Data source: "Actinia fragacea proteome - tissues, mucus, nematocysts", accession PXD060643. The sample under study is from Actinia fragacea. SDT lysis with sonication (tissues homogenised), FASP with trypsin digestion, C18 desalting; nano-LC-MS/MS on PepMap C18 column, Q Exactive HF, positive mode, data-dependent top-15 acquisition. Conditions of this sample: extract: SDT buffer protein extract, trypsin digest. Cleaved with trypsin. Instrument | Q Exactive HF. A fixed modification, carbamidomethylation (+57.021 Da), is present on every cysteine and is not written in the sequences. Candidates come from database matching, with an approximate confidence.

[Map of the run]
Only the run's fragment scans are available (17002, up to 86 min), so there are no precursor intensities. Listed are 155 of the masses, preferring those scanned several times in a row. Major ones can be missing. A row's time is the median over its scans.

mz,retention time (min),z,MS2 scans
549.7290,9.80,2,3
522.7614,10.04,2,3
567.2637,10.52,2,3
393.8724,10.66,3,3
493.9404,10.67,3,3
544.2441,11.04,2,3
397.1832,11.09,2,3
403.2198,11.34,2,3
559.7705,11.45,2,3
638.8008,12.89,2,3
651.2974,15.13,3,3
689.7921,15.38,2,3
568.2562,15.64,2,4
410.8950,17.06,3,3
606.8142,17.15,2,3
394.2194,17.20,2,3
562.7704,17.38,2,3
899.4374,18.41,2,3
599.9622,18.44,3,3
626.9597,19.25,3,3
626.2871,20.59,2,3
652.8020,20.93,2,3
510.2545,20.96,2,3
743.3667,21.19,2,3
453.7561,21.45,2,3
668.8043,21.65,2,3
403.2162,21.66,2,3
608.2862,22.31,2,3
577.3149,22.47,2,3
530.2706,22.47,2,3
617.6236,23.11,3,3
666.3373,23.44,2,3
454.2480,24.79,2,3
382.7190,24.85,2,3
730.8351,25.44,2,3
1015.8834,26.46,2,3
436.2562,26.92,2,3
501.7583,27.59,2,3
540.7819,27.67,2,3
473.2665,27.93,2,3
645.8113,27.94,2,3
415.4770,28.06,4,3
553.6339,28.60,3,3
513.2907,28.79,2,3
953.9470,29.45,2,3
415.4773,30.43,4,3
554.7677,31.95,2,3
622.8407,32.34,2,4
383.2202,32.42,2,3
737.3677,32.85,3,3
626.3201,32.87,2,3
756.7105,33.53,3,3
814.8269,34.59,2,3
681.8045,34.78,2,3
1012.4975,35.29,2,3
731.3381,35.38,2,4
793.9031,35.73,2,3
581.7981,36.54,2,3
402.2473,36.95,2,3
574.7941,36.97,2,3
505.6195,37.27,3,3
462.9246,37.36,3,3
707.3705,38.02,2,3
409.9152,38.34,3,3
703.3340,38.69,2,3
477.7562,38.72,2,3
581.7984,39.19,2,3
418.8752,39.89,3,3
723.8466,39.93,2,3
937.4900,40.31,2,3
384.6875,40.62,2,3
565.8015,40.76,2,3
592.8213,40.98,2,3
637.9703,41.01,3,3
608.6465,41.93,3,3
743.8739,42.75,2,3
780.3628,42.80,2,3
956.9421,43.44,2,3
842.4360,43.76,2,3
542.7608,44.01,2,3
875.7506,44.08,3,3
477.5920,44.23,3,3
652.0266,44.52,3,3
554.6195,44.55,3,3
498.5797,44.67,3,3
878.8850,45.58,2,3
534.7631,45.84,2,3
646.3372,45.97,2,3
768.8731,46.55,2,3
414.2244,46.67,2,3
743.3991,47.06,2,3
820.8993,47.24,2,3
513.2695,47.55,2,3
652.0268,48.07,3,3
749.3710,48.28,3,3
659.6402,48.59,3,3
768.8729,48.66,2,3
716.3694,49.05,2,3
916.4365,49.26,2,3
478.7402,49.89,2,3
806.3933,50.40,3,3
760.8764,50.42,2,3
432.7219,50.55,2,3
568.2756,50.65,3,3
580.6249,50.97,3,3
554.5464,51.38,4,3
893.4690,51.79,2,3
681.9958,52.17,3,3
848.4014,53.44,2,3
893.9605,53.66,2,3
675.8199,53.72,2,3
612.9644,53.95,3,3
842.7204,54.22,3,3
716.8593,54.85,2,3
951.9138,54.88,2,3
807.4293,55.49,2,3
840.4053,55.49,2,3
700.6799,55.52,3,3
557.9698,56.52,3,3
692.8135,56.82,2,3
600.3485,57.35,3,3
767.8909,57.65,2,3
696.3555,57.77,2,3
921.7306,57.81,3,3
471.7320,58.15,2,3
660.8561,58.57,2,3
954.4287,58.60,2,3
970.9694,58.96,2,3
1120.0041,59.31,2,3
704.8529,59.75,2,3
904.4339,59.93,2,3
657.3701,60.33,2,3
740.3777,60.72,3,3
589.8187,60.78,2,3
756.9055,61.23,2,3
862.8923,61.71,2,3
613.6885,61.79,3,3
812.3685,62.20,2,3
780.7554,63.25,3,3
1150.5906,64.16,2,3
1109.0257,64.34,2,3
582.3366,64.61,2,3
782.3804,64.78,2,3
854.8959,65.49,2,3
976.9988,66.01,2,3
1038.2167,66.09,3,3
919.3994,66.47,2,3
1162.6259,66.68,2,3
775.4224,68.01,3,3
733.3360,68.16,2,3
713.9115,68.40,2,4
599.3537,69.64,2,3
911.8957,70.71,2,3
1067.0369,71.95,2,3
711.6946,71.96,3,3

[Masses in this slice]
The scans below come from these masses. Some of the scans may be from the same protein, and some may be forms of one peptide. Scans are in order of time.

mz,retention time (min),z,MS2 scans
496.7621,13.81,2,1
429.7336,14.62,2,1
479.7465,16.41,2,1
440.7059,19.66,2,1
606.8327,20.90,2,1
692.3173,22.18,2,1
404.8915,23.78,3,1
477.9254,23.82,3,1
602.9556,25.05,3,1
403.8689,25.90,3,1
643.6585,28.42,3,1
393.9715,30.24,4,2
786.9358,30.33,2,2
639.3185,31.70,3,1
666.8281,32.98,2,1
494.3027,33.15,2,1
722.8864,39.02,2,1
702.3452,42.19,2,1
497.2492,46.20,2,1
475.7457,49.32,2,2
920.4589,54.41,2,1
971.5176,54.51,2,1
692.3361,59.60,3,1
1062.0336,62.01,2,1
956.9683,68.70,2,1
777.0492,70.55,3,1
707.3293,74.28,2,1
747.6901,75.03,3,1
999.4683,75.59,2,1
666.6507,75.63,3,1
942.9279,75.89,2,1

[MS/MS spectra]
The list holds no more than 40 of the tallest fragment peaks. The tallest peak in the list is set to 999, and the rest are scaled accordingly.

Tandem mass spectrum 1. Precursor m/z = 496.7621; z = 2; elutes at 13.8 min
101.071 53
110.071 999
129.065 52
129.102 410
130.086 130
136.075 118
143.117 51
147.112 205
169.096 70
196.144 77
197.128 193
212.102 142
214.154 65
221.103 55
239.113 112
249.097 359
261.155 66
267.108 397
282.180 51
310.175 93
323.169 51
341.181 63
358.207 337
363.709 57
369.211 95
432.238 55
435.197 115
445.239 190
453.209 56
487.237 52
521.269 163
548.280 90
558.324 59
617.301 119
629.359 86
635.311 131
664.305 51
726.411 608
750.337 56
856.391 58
Putative IDs: {"[Acetyl]-SHPAISPNK": 0.99}
Protein: Protein SET-like (LOC116305525, A0A6P8IW64, Actinia tenebrosa)
Peak identities: 147.112: y1+, 261.155: y2+, 358.207: y3+, 445.239: y4+, 558.324: y5+, 629.359: y6+, 726.411: y7+, 363.709: y7++, 432.238: y8++, 267.108: b2+, 435.197: b4+, 548.280: b5+, 635.311: b6+, 129.102: y1-H2O+, 130.086: y1-NH3+, 341.181: y3-NH3+, 249.097: b2-H2O+, 617.301: b6-H2O+, 239.113: a2+, 169.096: int. PA, 212.102: int. PN, 282.180: int. PAI, 369.211: int. PAIS, 110.071: imm H

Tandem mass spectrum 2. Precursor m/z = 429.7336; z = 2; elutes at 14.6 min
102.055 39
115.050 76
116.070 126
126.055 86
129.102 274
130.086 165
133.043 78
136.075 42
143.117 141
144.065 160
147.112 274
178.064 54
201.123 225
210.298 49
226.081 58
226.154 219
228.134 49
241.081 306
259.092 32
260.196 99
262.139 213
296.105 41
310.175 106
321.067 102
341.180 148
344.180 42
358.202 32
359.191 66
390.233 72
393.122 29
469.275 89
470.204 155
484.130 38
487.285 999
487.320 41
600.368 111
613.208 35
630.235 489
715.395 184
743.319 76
Putative IDs: {"[Acetyl]-TDIPKDK": 0.99}
Protein: Myosin-2 essential light chain-like (LOC116306524, A0A6P8J4P7, Actinia tenebrosa)
Peak identities: 147.112: y1+, 262.139: y2+, 390.233: y3+, 487.285: y4+, 600.368: y5+, 715.395: y6+, 358.202: y6++, 144.065: b1+, 259.092: b2+, 129.102: y1-H2O+, 130.086: y1-NH3+, 469.275: y4-H2O+, 241.081: b2-H2O+, 116.070: a1+, 344.180: a3+, 226.154: int. PK, 341.180: int. PKD

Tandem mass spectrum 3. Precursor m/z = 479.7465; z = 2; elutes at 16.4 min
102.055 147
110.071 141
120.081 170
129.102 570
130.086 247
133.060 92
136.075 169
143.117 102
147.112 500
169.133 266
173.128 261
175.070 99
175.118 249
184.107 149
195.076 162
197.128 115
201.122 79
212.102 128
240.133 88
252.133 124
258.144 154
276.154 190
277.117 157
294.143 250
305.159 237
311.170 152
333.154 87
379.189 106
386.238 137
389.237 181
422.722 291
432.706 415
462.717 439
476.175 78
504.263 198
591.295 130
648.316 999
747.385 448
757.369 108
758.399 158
Putative IDs: {"NPVGSDLEK": 0.99}
Protein: Myosin-2 essential light chain-like (LOC116306524, A0A6P8J4P7, Actinia tenebrosa)
Peak identities: 147.112: y1+, 276.154: y2+, 389.237: y3+, 504.263: y4+, 591.295: y5+, 648.316: y6+, 747.385: y7+, 422.722: y8++, 212.102: b2+, 311.170: b3+, 129.102: y1-H2O+, 130.086: y1-NH3+, 258.144: y2-H2O+, 195.076: b2-NH3+, 294.143: b3-NH3+, 184.107: a2+, 169.133: int. PV-CO, 197.128: int. PV, 102.055: imm E

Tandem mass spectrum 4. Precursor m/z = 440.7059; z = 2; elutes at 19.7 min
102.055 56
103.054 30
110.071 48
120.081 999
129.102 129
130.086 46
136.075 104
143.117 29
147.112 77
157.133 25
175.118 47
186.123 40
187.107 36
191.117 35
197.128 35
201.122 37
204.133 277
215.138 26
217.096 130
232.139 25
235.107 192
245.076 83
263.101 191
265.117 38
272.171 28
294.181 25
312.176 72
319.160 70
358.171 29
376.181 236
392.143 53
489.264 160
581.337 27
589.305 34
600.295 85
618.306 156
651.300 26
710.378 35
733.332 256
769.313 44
Putative IDs: {"FDEIGDGK": 0.99}
Protein: Myosin-2 essential light chain-like (LOC116306524, A0A6P8J4P7, Actinia tenebrosa)
Peak identities: 147.112: y1+, 204.133: y2+, 319.160: y3+, 376.181: y4+, 489.264: y5+, 618.306: y6+, 733.332: y7+, 263.101: b2+, 392.143: b3+, 129.102: y1-H2O+, 130.086: y1-NH3+, 186.123: y2-H2O+, 187.107: y2-NH3+, 358.171: y4-H2O+, 600.295: y6-H2O+, 235.107: a2+, 245.076: int. DE, 102.055: imm E, 120.081: imm F

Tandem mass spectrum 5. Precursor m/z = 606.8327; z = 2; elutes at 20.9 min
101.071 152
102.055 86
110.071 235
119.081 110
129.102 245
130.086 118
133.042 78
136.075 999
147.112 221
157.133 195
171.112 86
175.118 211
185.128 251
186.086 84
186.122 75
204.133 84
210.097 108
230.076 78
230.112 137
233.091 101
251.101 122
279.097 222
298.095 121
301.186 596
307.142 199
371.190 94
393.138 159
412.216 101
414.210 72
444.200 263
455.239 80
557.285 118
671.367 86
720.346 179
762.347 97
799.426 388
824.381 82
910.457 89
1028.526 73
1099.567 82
Putative IDs: {"IATQGALEQPGK": 0.99}
Protein: Lactadherin-like (LOC116297874, A0A6P8I3H2, Actinia tenebrosa)
Peak identities: 147.112: y1+, 204.133: y2+, 301.186: y3+, 671.367: y6+, 799.426: y8+, 1028.526: y10+, 1099.567: y11+, 185.128: b2+, 129.102: y1-H2O+, 130.086: y1-NH3+, 186.122: y2-H2O+, 412.216: y4-NH3+, 910.457: y9-NH3+, 455.239: y9-H2O++, 157.133: a2+, 371.190: int. LEQ, 101.071: imm Q, 102.055: imm E

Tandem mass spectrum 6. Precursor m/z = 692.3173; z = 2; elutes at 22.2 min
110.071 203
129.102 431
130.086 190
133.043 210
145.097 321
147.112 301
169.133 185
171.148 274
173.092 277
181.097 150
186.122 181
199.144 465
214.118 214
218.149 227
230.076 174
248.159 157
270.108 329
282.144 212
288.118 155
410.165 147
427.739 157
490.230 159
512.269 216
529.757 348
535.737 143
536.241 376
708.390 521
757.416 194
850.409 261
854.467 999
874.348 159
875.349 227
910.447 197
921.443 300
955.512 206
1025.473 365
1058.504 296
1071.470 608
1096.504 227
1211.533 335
Putative IDs: no peptide assigned

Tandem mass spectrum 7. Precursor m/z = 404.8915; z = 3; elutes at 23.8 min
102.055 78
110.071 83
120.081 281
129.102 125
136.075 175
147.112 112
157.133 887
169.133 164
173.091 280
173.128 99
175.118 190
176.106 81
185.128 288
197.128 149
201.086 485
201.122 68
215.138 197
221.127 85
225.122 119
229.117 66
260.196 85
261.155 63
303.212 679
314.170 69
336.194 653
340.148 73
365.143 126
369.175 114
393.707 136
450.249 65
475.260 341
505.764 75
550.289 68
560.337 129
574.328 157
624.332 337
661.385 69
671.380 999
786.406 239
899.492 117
Putative IDs: {"IATQGALEQPGK": 0.75}
Protein: Lactadherin-like (LOC116297874, A0A6P8I3H2, Actinia tenebrosa), if the peptide is right
Peak identities: 147.112: y1+, 550.289: y11++, 185.128: b2+, 129.102: y1-H2O+, 505.764: y10-H2O++, 157.133: a2+, 314.170: int. ALE, 102.055: imm E

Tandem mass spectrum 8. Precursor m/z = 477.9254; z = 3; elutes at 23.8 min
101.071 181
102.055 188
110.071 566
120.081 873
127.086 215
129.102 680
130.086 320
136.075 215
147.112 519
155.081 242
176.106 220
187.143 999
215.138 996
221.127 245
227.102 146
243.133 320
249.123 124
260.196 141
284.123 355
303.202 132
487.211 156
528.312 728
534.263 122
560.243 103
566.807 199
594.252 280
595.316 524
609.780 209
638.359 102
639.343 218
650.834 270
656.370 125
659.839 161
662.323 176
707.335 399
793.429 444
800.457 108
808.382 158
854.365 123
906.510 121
Putative IDs: {"LEGPELHQPQGVK": 0.99}
Protein: Multifunctional fusion protein (LOC116293545, A0A6P8HW32, Actinia tenebrosa)
Peak identities: 147.112: y1+, 303.202: y3+, 528.312: y5+, 656.370: y6+, 793.429: y7+, 906.510: y8+, 566.807: y10++, 595.316: y11++, 659.839: y12++, 243.133: b2+, 129.102: y1-H2O+, 130.086: y1-NH3+, 650.834: y12-H2O++, 215.138: a2+, 127.086: int. GP-CO, 155.081: int. GP, 227.102: int. PE, 284.123: int. EGP, 101.071: imm Q, 102.055: imm E, 110.071: imm H

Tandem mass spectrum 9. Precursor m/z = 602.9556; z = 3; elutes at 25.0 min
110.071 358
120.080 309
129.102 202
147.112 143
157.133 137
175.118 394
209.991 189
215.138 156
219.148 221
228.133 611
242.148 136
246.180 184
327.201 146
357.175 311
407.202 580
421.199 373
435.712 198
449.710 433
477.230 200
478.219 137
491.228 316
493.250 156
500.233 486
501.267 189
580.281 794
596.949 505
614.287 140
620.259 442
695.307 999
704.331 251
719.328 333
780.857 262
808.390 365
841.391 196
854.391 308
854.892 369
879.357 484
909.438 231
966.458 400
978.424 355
Putative IDs: {"VFDREGHGTIDSGNFR": 0.99}
Protein: Myosin-2 essential light chain-like (LOC116306524, A0A6P8J4P7, Actinia tenebrosa)
Peak identities: 175.118: y1+, 493.250: y4+, 580.281: y5+, 695.307: y6+, 808.390: y7+, 909.438: y8+, 966.458: y9+, 780.857: y14++, 854.391: y15++, 704.331: b6+, 841.391: b7+, 421.199: b7++, 449.710: b8++, 500.233: b9++, 614.287: b11++, 491.228: b9-H2O++, 219.148: a2+, 596.949: prec-H2O+++, 215.138: int. TI, 110.071: imm H, 120.080: imm F, 854.892: y15++ 13C

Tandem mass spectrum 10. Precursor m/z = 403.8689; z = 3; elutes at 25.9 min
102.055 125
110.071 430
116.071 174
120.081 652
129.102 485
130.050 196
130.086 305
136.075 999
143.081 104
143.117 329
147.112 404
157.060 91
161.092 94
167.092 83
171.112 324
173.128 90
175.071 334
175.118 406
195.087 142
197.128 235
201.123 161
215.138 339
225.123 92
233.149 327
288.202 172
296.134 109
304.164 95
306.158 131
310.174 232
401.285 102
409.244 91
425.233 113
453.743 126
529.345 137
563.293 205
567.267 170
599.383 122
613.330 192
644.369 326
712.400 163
Putative IDs: {"DSTGHVGFVYK": 0.99}
Protein: Syntenin-1-like (LOC116303745, A0A6P8IQJ3, Actinia tenebrosa)
Peak identities: 147.112: y1+, 310.174: y2+, 409.244: y3+, 613.330: y5+, 712.400: y6+, 425.233: y7++, 453.743: y8++, 129.102: y1-H2O+, 130.086: y1-NH3+, 175.071: a2+, 167.092: int. GH-CO, 195.087: int. GH, 296.134: int. TGH, 304.164: int. VGF, 110.071: imm H, 120.081: imm F, 136.075: imm Y

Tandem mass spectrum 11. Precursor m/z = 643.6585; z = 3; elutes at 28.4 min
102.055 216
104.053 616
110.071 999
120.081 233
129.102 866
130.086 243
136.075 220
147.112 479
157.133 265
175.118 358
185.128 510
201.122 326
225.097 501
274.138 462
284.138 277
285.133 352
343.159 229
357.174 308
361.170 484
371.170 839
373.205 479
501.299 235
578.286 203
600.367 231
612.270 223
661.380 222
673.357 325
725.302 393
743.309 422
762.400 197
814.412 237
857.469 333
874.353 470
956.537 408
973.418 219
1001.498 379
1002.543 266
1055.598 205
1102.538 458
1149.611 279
Putative IDs: {"SHSAAASMMVVEQVKPEK": 0.99}
Protein: ADP-ribosylation factor GTPase-activating protein 3-like (LOC116289399, A0A6P8HHS7, Actinia tenebrosa)
Peak identities: 147.112: y1+, 373.205: y3+, 501.299: y4+, 600.367: y5+, 857.469: y7+, 956.537: y8+, 1055.598: y9+, 225.097: b2+, 612.270: b7+, 743.309: b8+, 874.353: b9+, 973.418: b10+, 129.102: y1-H2O+, 130.086: y1-NH3+, 725.302: b8-H2O+, 357.174: int. VEQ, 102.055: imm E, 104.053: imm M, 110.071: imm H

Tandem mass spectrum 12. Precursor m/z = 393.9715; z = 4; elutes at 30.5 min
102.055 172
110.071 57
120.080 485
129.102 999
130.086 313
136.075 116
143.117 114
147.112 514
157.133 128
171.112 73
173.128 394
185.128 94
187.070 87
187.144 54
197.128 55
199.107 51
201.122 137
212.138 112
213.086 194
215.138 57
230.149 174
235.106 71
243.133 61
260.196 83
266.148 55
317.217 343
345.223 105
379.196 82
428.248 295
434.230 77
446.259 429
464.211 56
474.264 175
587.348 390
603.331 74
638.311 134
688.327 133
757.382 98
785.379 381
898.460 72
Putative IDs: {"KTPPAKEDFLEGLK": 0.90}
Protein: Myosin-2 essential light chain-like (LOC116306524, A0A6P8J4P7, Actinia tenebrosa)
Peak identities: 147.112: y1+, 260.196: y2+, 317.217: y3+, 446.259: y4+, 230.149: b2+, 434.230: b8++, 129.102: y1-H2O+, 130.086: y1-NH3+, 428.248: y4-H2O+, 212.138: b2-H2O+, 266.148: int. PPA, 638.311: int. PPAKED, 688.327: int. PAKEDF, 102.055: imm E, 120.080: imm F

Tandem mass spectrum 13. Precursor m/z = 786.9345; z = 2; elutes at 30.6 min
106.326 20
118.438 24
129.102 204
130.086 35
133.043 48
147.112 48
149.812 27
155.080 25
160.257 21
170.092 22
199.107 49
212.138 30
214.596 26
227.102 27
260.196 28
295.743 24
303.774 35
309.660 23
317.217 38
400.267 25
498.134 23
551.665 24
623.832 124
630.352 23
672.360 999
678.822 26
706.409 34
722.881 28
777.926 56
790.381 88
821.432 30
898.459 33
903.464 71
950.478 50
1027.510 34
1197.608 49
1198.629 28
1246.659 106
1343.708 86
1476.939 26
The same neutral mass as scan 12, in a different charge state and at about the same time. Recurring here: that scan's y1+, y2+ and y3+.
Putative IDs: {"KTPPAKEDFLEGLK": 0.99}
Protein: Myosin-2 essential light chain-like (LOC116306524, A0A6P8J4P7, Actinia tenebrosa)
Peak identities: 147.112: y1+, 260.196: y2+, 317.217: y3+, 706.409: y6+, 821.432: y7+, 950.478: y8+, 1246.659: y11+, 623.832: y11++, 1343.708: y12+, 672.360: y12++, 722.881: y13++, 129.102: y1-H2O+, 130.086: y1-NH3+, 212.138: b2-H2O+, 777.926: prec-H2O++, 199.107: int. TP

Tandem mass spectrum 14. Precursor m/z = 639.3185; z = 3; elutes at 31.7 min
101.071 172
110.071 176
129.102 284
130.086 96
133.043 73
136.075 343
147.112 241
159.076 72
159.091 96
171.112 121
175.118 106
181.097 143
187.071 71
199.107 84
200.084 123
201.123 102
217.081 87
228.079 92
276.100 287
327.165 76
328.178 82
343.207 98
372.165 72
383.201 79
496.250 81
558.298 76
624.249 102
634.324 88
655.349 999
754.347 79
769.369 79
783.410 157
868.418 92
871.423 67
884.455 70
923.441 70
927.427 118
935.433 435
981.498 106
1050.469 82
Putative IDs: {"TPLHGGAWDPTQPNTPAR": 0.99}
Protein: Transcription elongation factor SPT5 (LOC116293824, A0A6P8HWX2, Actinia tenebrosa)
Peak identities: 175.118: y1+, 343.207: y3+, 558.298: y5+, 655.349: y6+, 328.178: y6++, 783.410: y7+, 884.455: y8+, 981.498: y9+, 199.107: b2+, 634.324: b7+, 935.433: b9+, 871.423: b17++, 383.201: y7-H2O++, 181.097: b2-H2O+, 171.112: a2+, 327.165: int. PTQ, 372.165: int. GGAW, 101.071: imm Q, 110.071: imm H, 159.091: imm W

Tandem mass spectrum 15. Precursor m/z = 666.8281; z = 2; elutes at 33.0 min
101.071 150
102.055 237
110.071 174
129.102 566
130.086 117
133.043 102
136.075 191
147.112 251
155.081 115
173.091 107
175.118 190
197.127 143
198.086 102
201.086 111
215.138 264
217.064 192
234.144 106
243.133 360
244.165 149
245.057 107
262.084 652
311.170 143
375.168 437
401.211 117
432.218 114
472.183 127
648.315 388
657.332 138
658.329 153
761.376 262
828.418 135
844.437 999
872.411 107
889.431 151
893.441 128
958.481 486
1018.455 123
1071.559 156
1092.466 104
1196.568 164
Putative IDs: {"M[Oxidation]NLNPVGSDLEK": 0.90}
Protein: Myosin-2 essential light chain-like (LOC116306524, A0A6P8J4P7, Actinia tenebrosa)
Peak identities: 147.112: y1+, 648.315: y6+, 844.437: y8+, 958.481: y9+, 1071.559: y10+, 262.084: b2+, 375.168: b3+, 129.102: y1-H2O+, 130.086: y1-NH3+, 198.086: b2-CH4SO+, 245.057: b2-NH3+, 311.170: b3-CH4SO+, 472.183: b4-NH3+, 197.127: int. PV, 215.138: int. LE-CO, 243.133: int. LE, 102.055: imm E

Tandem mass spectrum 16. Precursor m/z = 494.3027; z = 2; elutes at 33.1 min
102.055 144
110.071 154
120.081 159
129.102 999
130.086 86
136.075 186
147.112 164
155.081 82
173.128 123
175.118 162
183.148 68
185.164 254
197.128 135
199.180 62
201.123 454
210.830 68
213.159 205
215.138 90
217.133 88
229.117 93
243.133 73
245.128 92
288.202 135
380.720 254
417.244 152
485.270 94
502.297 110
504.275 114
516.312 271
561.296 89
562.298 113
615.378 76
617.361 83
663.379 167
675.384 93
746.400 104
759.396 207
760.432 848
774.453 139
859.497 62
Putative IDs: {"KVPFVELR": 0.99}
Protein: Epidermal growth factor receptor kinase substrate 8-like protein 2 (LOC116306399, A0A6P8IYQ6, Actinia tenebrosa)
Peak identities: 175.118: y1+, 288.202: y2+, 417.244: y3+, 516.312: y4+, 663.379: y5+, 760.432: y6+, 380.720: y6++, 859.497: y7+, 102.055: imm E, 120.081: imm F

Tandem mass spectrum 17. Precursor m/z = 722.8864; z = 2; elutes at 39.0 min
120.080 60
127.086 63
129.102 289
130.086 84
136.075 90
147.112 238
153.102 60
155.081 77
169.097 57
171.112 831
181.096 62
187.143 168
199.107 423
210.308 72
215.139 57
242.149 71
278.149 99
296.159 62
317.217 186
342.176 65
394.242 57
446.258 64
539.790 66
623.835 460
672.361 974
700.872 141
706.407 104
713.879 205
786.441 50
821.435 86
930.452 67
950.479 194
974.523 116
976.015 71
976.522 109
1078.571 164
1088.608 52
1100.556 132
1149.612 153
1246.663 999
Relative to scan 13, this peptide measures about 128.10 Da lighter. The peaks in common include scan 13's y1+, y3+, y6+, y7+, y8+, y11+, y11++ and y12++.
Putative IDs: {"TPPAKEDFLEGLK": 0.99}
Protein: Myosin-2 essential light chain-like (LOC116306524, A0A6P8J4P7, Actinia tenebrosa)
Peak identities: 147.112: y1+, 317.217: y3+, 446.258: y4+, 706.407: y6+, 821.435: y7+, 950.479: y8+, 1078.571: y9+, 539.790: y9++, 1149.612: y10+, 1246.663: y11+, 623.835: y11++, 672.361: y12++, 199.107: b2+, 296.159: b3+, 129.102: y1-H2O+, 130.086: y1-NH3+, 181.096: b2-H2O+, 278.149: b3-H2O+, 171.112: a2+, 713.879: prec-H2O++, 169.097: int. PA, 394.242: int. PPAK, 120.080: imm F

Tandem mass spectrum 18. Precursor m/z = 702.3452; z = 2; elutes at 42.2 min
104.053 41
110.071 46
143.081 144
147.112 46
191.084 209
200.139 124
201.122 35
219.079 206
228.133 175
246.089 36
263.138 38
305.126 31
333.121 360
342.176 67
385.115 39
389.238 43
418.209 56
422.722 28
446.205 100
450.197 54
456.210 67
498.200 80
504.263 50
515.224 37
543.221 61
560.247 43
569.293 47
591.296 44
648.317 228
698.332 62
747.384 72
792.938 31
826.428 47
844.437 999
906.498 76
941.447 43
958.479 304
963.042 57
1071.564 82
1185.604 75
Against scan 3, the neutral mass is about 445.20 Da heavier. Shared peaks include scan 3's y1+, y3+, y4+, y5+, y6+, y7+ and y8++.
Putative IDs: {"SMNLNPVGSDLEK": 0.99}
Protein: Myosin-2 essential light chain-like (LOC116306524, A0A6P8J4P7, Actinia tenebrosa)
Peak identities: 147.112: y1+, 389.238: y3+, 504.263: y4+, 591.296: y5+, 648.317: y6+, 747.384: y7+, 844.437: y8+, 422.722: y8++, 958.479: y9+, 1071.564: y10+, 1185.604: y11+, 219.079: b2+, 333.121: b3+, 446.205: b4+, 560.247: b5+, 826.428: y8-H2O+, 941.447: y9-NH3+, 543.221: b5-NH3+, 191.084: a2+, 305.126: a3+, 418.209: a4+, 200.139: int. NL-CO, 228.133: int. NL, 246.089: int. MN, 342.176: int. NLN, 456.210: int. PVGSD, 569.293: int. PVGSDL, 104.053: imm M

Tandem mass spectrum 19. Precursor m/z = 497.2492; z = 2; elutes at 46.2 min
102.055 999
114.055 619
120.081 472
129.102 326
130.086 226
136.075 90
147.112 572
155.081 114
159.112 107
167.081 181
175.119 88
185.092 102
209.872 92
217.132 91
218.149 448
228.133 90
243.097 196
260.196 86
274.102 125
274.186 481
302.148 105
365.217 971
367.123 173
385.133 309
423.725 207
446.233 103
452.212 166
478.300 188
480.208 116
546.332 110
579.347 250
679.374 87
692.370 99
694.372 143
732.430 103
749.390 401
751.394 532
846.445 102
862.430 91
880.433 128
Putative IDs: {"[Acetyl]-AEGDTIFAK": 0.99}
Protein: Histidine triad nucleotide-binding protein 1-like (LOC116301312, A0A6P8IH83, Actinia tenebrosa)
Peak identities: 147.112: y1+, 218.149: y2+, 365.217: y3+, 478.300: y4+, 579.347: y5+, 694.372: y6+, 751.394: y7+, 880.433: y8+, 114.055: b1+, 243.097: b2+, 129.102: y1-H2O+, 130.086: y1-NH3+, 862.430: y8-H2O+, 274.102: int. GDT, 102.055: imm E, 120.081: imm F

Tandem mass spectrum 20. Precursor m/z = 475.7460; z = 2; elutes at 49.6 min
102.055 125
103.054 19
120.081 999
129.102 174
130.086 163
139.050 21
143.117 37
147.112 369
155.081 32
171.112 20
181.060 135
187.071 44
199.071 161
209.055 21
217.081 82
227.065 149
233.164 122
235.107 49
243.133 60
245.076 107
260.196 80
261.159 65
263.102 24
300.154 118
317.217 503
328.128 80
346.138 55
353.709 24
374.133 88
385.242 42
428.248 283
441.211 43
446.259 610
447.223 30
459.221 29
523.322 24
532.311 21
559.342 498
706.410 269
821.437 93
Against scan 17, the neutral mass is about 494.28 Da lighter. The peaks in common include scan 17's y1+, y3+, y4+, y6+ and y7+.
Putative IDs: {"EDFLEGLK": 0.99}
Protein: Myosin-2 essential light chain-like (LOC116306524, A0A6P8J4P7, Actinia tenebrosa)
Peak identities: 147.112: y1+, 260.196: y2+, 317.217: y3+, 446.259: y4+, 559.342: y5+, 706.410: y6+, 353.709: y6++, 821.437: y7+, 245.076: b2+, 129.102: y1-H2O+, 130.086: y1-NH3+, 428.248: y4-H2O+, 227.065: b2-H2O+, 374.133: b3-H2O+, 102.055: a1+, 217.081: a2+, 143.117: int. GL-CO, 171.112: int. GL, 187.071: int. EG, 233.164: int. FL-CO, 235.107: int. DF-CO, 243.133: int. LE, 261.159: int. FL, 263.102: int. DF, 300.154: int. LEG, 447.223: int. FLEG, 120.081: imm F

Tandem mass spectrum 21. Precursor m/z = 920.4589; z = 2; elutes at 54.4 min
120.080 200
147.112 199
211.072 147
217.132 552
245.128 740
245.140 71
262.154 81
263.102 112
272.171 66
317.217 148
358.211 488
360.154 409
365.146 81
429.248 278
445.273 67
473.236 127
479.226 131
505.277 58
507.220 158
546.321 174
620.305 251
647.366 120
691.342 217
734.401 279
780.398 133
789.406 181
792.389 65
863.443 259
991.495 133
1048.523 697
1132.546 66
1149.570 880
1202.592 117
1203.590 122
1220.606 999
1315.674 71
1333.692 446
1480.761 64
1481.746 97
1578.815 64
Putative IDs: {"FDPFLATGQESTTQGLK": 0.99}
Protein: Uncharacterized protein LOC116290232 (LOC116290232, A0A6P8H9G2, Actinia tenebrosa)
Peak identities: 147.112: y1+, 317.217: y3+, 445.273: y4+, 546.321: y5+, 647.366: y6+, 734.401: y7+, 863.443: y8+, 991.495: y9+, 1048.523: y10+, 1149.570: y11+, 1220.606: y12+, 1333.692: y13+, 1480.761: y14+, 789.406: y15++, 263.102: b2+, 360.154: b3+, 507.220: b4+, 620.305: b5+, 691.342: b6+, 792.389: b7+, 1132.546: y11-NH3+, 1202.592: y12-H2O+, 1203.590: y12-NH3+, 1315.674: y13-H2O+, 780.398: y15-H2O++, 479.226: a4+, 217.132: int. PF-CO, 245.128: int. PF, 358.211: int. PFL, 429.248: int. PFLA, 473.236: int. DPFL, 120.080: imm F

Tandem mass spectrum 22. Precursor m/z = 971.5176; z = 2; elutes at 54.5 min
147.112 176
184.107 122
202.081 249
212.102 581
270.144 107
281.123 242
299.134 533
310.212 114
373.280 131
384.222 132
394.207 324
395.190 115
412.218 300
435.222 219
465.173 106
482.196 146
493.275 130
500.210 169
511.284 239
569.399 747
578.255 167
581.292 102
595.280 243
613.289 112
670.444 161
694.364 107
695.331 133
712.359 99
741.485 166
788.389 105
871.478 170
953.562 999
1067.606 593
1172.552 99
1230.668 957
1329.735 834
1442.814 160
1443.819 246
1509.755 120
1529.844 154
Putative IDs: {"SNPNSIVYNPDATPVLIK": 0.99}
Protein: Uncharacterized protein LOC116296565 (LOC116296565, A0A6P8I637, Actinia tenebrosa)
Peak identities: 147.112: y1+, 373.280: y3+, 569.399: y5+, 670.444: y6+, 741.485: y7+, 953.562: y9+, 1067.606: y10+, 1230.668: y11+, 1329.735: y12+, 1442.814: y13+, 1529.844: y14+, 202.081: b2+, 299.134: b3+, 500.210: b5+, 613.289: b6+, 712.359: b7+, 281.123: b3-H2O+, 482.196: b5-H2O+, 595.280: b6-H2O+, 695.331: b7-NH3+, 184.107: int. NP-CO, 212.102: int. NP, 270.144: int. ATP, 310.212: int. PVL, 412.218: int. PNSI, 511.284: int. PNSIV, 581.292: int. PDATPV, 1443.819: y13+ 13C

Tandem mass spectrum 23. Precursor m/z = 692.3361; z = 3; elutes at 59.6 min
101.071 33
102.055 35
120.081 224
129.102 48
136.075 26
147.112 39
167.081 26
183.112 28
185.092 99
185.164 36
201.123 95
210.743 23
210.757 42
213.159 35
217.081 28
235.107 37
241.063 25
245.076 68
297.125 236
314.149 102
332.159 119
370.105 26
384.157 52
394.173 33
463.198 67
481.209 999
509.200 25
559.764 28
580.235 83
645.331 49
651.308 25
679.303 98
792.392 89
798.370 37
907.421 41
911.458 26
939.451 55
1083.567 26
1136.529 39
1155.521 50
Putative IDs: {"YRDPLFDTQFIVADCSK": 0.99}
Protein: mRNA (guanine-N(7))-methyltransferase (LOC116289651, A0A6P8HIP5, Actinia tenebrosa)
Peak identities: 147.112: y1+, 394.173: y3+, 509.200: y4+, 580.235: y5+, 679.303: y6+, 939.451: y8+, 645.331: b5+, 792.392: b6+, 907.421: b7+, 1136.529: b9+, 129.102: y1-H2O+, 559.764: b9-H2O++, 101.071: imm Q, 120.081: imm F, 136.075: imm Y

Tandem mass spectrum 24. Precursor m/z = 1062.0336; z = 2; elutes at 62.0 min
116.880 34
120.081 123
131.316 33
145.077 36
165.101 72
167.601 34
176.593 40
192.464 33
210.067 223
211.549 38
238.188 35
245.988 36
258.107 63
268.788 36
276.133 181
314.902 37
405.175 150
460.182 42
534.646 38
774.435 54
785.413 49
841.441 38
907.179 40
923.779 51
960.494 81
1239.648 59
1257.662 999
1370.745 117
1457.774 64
Putative IDs: {"FQEFNSLPVTGELDQATVK": 0.90}
Protein: 50 kDa hatching enzyme-like (LOC116286565, A0A6P8GZR6, Actinia tenebrosa)
Peak identities: 774.435: y7+, 960.494: y9+, 1257.662: y12+, 1370.745: y13+, 1457.774: y14+, 276.133: b2+, 405.175: b3+, 1239.648: y12-H2O+, 258.107: int. QE, 120.081: imm F

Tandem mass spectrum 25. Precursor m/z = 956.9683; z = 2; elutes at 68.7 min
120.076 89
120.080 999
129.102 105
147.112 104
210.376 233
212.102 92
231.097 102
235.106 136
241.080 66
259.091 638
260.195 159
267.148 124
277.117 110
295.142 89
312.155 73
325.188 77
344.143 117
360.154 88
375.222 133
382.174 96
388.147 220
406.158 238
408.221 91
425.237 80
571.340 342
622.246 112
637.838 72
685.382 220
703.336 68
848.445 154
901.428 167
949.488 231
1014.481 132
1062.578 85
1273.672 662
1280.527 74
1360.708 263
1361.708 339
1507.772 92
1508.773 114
Putative IDs: {"EEFFSPNLTYNPVDLK": 0.99}
Protein: ADP-ribosylation factor GTPase-activating protein 3-like (LOC116289399, A0A6P8HHS7, Actinia tenebrosa)
Peak identities: 147.112: y1+, 260.195: y2+, 375.222: y3+, 571.340: y5+, 685.382: y6+, 848.445: y7+, 949.488: y8+, 1062.578: y9+, 1273.672: y11+, 1360.708: y12+, 1507.772: y13+, 259.091: b2+, 406.158: b3+, 129.102: y1-H2O+, 241.080: b2-H2O+, 388.147: b3-H2O+, 622.246: b5-H2O+, 231.097: a2+, 212.102: int. PN, 235.106: int. FS, 267.148: int. FF-CO, 277.117: int. EF, 295.142: int. FF, 312.155: int. PVD, 382.174: int. FFS, 425.237: int. PVDL, 703.336: int. PNLTYN, 120.080: imm F, 1361.708: y12+ 13C, 1508.773: y13+ 13C

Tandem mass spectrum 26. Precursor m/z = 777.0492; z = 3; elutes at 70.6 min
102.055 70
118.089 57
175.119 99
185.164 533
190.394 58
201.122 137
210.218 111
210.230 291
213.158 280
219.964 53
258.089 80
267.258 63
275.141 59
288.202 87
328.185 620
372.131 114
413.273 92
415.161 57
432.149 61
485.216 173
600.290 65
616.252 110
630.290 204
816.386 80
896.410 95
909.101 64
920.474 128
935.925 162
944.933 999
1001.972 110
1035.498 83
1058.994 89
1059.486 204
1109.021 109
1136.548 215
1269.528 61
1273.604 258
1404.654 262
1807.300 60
Putative IDs: {"IVDIPCNIMHTDNFLEEIR": 0.99}
Protein: Probable aminopeptidase NPEPL1 (LOC116306163, A0A6P8IY42, Actinia tenebrosa)
Peak identities: 175.119: y1+, 288.202: y2+, 920.474: y7+, 1035.498: y8+, 1136.548: y9+, 1273.604: y10+, 1404.654: y11+, 816.386: y13++, 896.410: y14++, 944.933: y15++, 1058.994: y17++, 213.158: b2+, 328.185: b3+, 935.925: y15-H2O++, 185.164: a2+, 258.089: int. PC, 372.131: int. PCN, 485.216: int. IPCN, 616.252: int. PCNIM, 102.055: imm E

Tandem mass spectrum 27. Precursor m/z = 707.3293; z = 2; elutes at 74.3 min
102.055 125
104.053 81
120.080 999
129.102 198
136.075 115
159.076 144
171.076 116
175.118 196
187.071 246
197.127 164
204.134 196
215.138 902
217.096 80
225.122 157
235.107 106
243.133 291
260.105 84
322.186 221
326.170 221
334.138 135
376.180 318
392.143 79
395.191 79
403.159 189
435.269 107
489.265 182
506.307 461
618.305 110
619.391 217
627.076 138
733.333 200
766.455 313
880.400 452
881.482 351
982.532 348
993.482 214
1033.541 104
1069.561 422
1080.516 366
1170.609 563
Relative to scan 4, this peptide measures about 533.25 Da heavier. The peaks in common include that scan's y2+, y4+, y5+, y6+ and y7+.
Putative IDs: {"DAFSLFDEIGDGK": 0.99}
Protein: Myosin-2 essential light chain-like (LOC116306524, A0A6P8J4P7, Actinia tenebrosa)
Peak identities: 204.134: y2+, 376.180: y4+, 489.265: y5+, 618.305: y6+, 733.333: y7+, 880.400: y8+, 993.482: y9+, 1080.516: y10+, 187.071: b2+, 334.138: b3+, 129.102: y1-H2O+, 403.159: b4-H2O+, 159.076: a2+, 392.143: int. FDE, 102.055: imm E, 120.080: imm F

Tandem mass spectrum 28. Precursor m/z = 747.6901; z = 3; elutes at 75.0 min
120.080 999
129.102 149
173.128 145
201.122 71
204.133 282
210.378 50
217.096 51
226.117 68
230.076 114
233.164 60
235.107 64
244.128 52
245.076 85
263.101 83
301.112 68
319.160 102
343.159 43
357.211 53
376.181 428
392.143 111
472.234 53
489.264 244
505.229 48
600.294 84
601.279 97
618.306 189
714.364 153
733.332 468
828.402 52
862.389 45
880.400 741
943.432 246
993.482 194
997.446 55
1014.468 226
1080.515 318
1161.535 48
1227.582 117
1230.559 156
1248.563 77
Compared with scan 27, the neutral mass is about 827.40 Da heavier. The peaks in common include scan 27's y2+, y4+, y5+, y6+, y7+, y8+, y9+ and y10+. Moved by the same mass: scan 27's b2+ to 1014.468 (b9+ here), b3+ to 1161.535 (b10+ here).
Putative IDs: {"DKLDEINDAFSLFDEIGDGK": 0.99}
Protein: Myosin-2 essential light chain-like (LOC116306524, A0A6P8J4P7, Actinia tenebrosa)
Peak identities: 204.133: y2+, 319.160: y3+, 376.181: y4+, 489.264: y5+, 618.306: y6+, 733.332: y7+, 880.400: y8+, 993.482: y9+, 1080.515: y10+, 1227.582: y11+, 244.128: b2+, 357.211: b3+, 472.234: b4+, 601.279: b5+, 714.364: b6+, 828.402: b7+, 943.432: b8+, 1014.468: b9+, 1161.535: b10+, 1248.563: b11+, 129.102: y1-H2O+, 600.294: y6-H2O+, 862.389: y8-H2O+, 226.117: b2-H2O+, 997.446: b9-NH3+, 1230.559: b11-H2O+, 173.128: int. SL-CO, 201.122: int. SL, 217.096: int. FS-H2O, 230.076: int. ND, 235.107: int. FS, 245.076: int. DE, 263.101: int. FD, 301.112: int. NDA, 343.159: int. IND, 392.143: int. FDE, 505.229: int. LFDE, 120.080: imm F

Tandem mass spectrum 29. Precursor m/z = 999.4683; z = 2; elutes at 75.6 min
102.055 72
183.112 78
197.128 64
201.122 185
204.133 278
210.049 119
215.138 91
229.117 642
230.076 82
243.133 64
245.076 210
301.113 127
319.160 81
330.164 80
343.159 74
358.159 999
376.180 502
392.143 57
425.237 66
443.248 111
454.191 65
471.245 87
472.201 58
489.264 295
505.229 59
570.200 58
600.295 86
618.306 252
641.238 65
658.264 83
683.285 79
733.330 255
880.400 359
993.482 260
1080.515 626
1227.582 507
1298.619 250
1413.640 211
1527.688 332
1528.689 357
Compared with scan 28, the neutral mass is about 243.13 Da lighter. Shared peaks include scan 28's y4+, y5+, y6+, y7+, y8+, y9+, y10+ and y11+. Shifted by that mass: that scan's b5+ to 358.159 (b3+ here), b6+ to 471.245 (b4+ here).
Putative IDs: {"LDEINDAFSLFDEIGDGK": 0.99}
Protein: Myosin-2 essential light chain-like (LOC116306524, A0A6P8J4P7, Actinia tenebrosa)
Peak identities: 204.133: y2+, 319.160: y3+, 376.180: y4+, 489.264: y5+, 618.306: y6+, 733.330: y7+, 880.400: y8+, 993.482: y9+, 1080.515: y10+, 1227.582: y11+, 1298.619: y12+, 1413.640: y13+, 1527.688: y14+, 229.117: b2+, 358.159: b3+, 471.245: b4+, 600.295: y6-H2O+, 683.285: b6-NH3+, 201.122: a2+, 330.164: a3+, 443.248: a4+, 215.138: int. EI-CO, 230.076: int. ND, 243.133: int. EI, 245.076: int. DE, 301.113: int. NDA, 343.159: int. IND, 392.143: int. FDE, 472.201: int. DEIN, 505.229: int. LFDE, 102.055: imm E, 1528.689: y14+ 13C

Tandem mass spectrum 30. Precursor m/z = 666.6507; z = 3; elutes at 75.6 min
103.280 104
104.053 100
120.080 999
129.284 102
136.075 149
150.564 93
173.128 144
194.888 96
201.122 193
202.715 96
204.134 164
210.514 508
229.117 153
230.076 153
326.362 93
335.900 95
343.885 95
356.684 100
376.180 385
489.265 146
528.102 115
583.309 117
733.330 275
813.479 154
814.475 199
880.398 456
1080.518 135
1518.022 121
The same neutral mass as scan 29, in a different charge state and at about the same time. The peaks in common include scan 29's b2+, y2+, y4+, y5+, y7+, y8+ and y10+.
Putative IDs: {"LDEINDAFSLFDEIGDGK": 0.90}
Protein: Myosin-2 essential light chain-like (LOC116306524, A0A6P8J4P7, Actinia tenebrosa)
Peak identities: 204.134: y2+, 376.180: y4+, 489.265: y5+, 733.330: y7+, 880.398: y8+, 1080.518: y10+, 229.117: b2+, 201.122: a2+, 230.076: int. ND, 120.080: imm F

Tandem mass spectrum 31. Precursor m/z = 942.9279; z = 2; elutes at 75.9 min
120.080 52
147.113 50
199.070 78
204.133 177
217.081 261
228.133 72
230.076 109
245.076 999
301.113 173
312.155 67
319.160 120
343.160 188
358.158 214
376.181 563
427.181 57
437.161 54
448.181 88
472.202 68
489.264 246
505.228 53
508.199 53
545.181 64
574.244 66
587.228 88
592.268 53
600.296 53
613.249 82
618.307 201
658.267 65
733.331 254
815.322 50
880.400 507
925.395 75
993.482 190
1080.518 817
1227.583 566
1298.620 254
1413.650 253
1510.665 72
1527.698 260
Compared with scan 29, the neutral mass is about 113.08 Da lighter. Recurring here: that scan's y7+, y8+, y9+, y10+, y11+, y12+, y13+ and y14+. Shifted by that mass: scan 29's b3+ to 245.076 (b2+ here), b4+ to 358.158 (b3+ here).
Putative IDs: {"DEINDAFSLFDEIGDGK": 0.99}
Protein: Myosin-2 essential light chain-like (LOC116306524, A0A6P8J4P7, Actinia tenebrosa)
Peak identities: 147.113: y1+, 204.133: y2+, 319.160: y3+, 376.181: y4+, 489.264: y5+, 618.307: y6+, 733.331: y7+, 880.400: y8+, 993.482: y9+, 1080.518: y10+, 1227.583: y11+, 1298.620: y12+, 1413.650: y13+, 1527.698: y14+, 245.076: b2+, 358.158: b3+, 472.202: b4+, 587.228: b5+, 658.267: b6+, 600.296: y6-H2O+, 1510.665: y14-NH3+, 217.081: a2+, 228.133: int. IN, 230.076: int. ND, 301.113: int. NDA, 343.160: int. IND, 448.181: int. NDAF, 505.228: int. LFDE, 120.080: imm F

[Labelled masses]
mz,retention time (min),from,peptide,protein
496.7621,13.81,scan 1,[Acetyl]-SHPAISPNK,Protein SET-like (A0A6P8IW64)
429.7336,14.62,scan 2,[Acetyl]-TDIPKDK,Myosin-2 essential light chain-like (A0A6P8J4P7)
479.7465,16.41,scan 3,NPVGSDLEK,Myosin-2 essential light chain-like (A0A6P8J4P7)
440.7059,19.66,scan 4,FDEIGDGK,Myosin-2 essential light chain-like (A0A6P8J4P7)
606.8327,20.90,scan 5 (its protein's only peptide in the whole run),IATQGALEQPGK,Lactadherin-like (A0A6P8I3H2) (rests on one peptide)
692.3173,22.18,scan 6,not assigned,-
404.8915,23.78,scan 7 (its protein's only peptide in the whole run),IATQGALEQPGK (uncertain),"Lactadherin-like (A0A6P8I3H2), if the peptide is right (rests on one peptide)"
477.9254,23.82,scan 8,LEGPELHQPQGVK,Multifunctional fusion protein (A0A6P8HW32)
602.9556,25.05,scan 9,VFDREGHGTIDSGNFR,Myosin-2 essential light chain-like (A0A6P8J4P7)
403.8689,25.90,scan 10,DSTGHVGFVYK,Syntenin-1-like (A0A6P8IQJ3)
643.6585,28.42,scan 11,SHSAAASMMVVEQVKPEK,ADP-ribosylation factor GTPase-activating protein 3-like (A0A6P8HHS7)
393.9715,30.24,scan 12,KTPPAKEDFLEGLK,Myosin-2 essential light chain-like (A0A6P8J4P7)
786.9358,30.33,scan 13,KTPPAKEDFLEGLK,Myosin-2 essential light chain-like (A0A6P8J4P7)
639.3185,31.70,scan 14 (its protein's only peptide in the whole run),TPLHGGAWDPTQPNTPAR,Transcription elongation factor SPT5 (A0A6P8HWX2) (rests on one peptide)
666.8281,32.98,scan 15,M[Oxidation]NLNPVGSDLEK,Myosin-2 essential light chain-like (A0A6P8J4P7)
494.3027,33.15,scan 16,KVPFVELR,Epidermal growth factor receptor kinase substrate 8-like protein 2 (A0A6P8IYQ6)
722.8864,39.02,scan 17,TPPAKEDFLEGLK,Myosin-2 essential light chain-like (A0A6P8J4P7)
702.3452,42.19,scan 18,SMNLNPVGSDLEK,Myosin-2 essential light chain-like (A0A6P8J4P7)
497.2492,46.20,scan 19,[Acetyl]-AEGDTIFAK,Histidine triad nucleotide-binding protein 1-like (A0A6P8IH83)
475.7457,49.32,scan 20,EDFLEGLK,Myosin-2 essential light chain-like (A0A6P8J4P7)
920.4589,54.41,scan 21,FDPFLATGQESTTQGLK,Uncharacterized protein LOC116290232 (A0A6P8H9G2)
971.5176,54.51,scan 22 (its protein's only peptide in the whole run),SNPNSIVYNPDATPVLIK,Uncharacterized protein LOC116296565 (A0A6P8I637) (rests on one peptide)
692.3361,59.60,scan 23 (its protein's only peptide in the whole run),YRDPLFDTQFIVADCSK,mRNA (guanine-N(7))-methyltransferase (A0A6P8HIP5) (rests on one peptide)
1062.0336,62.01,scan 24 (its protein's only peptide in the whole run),FQEFNSLPVTGELDQATVK,50 kDa hatching enzyme-like (A0A6P8GZR6) (rests on one peptide)
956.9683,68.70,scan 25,EEFFSPNLTYNPVDLK,ADP-ribosylation factor GTPase-activating protein 3-like (A0A6P8HHS7)
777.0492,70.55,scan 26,IVDIPCNIMHTDNFLEEIR,Probable aminopeptidase NPEPL1 (A0A6P8IY42)
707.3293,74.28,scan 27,DAFSLFDEIGDGK,Myosin-2 essential light chain-like (A0A6P8J4P7)
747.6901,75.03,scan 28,DKLDEINDAFSLFDEIGDGK,Myosin-2 essential light chain-like (A0A6P8J4P7)
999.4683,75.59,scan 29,LDEINDAFSLFDEIGDGK,Myosin-2 essential light chain-like (A0A6P8J4P7)
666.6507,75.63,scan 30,LDEINDAFSLFDEIGDGK,Myosin-2 essential light chain-like (A0A6P8J4P7)
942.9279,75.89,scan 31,DEINDAFSLFDEIGDGK,Myosin-2 essential light chain-like (A0A6P8J4P7)

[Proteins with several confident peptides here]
- Scans 2, 3, 4, 9, 12, 13, 15, 17, 18, 20, 27, 28, 29, 30 and 31: 13 peptides of Myosin-2 essential light chain-like (LOC116306524, A0A6P8J4P7, Actinia tenebrosa). These scans cover residues 2-26, 38-50 and 76-105 of its 148 residues.
- Scans 11 and 25: 2 peptides of ADP-ribosylation factor GTPase-activating protein 3-like (LOC116289399, A0A6P8HHS7, Actinia tenebrosa). These scans cover residues 268-283 and 321-338 of its 519 residues.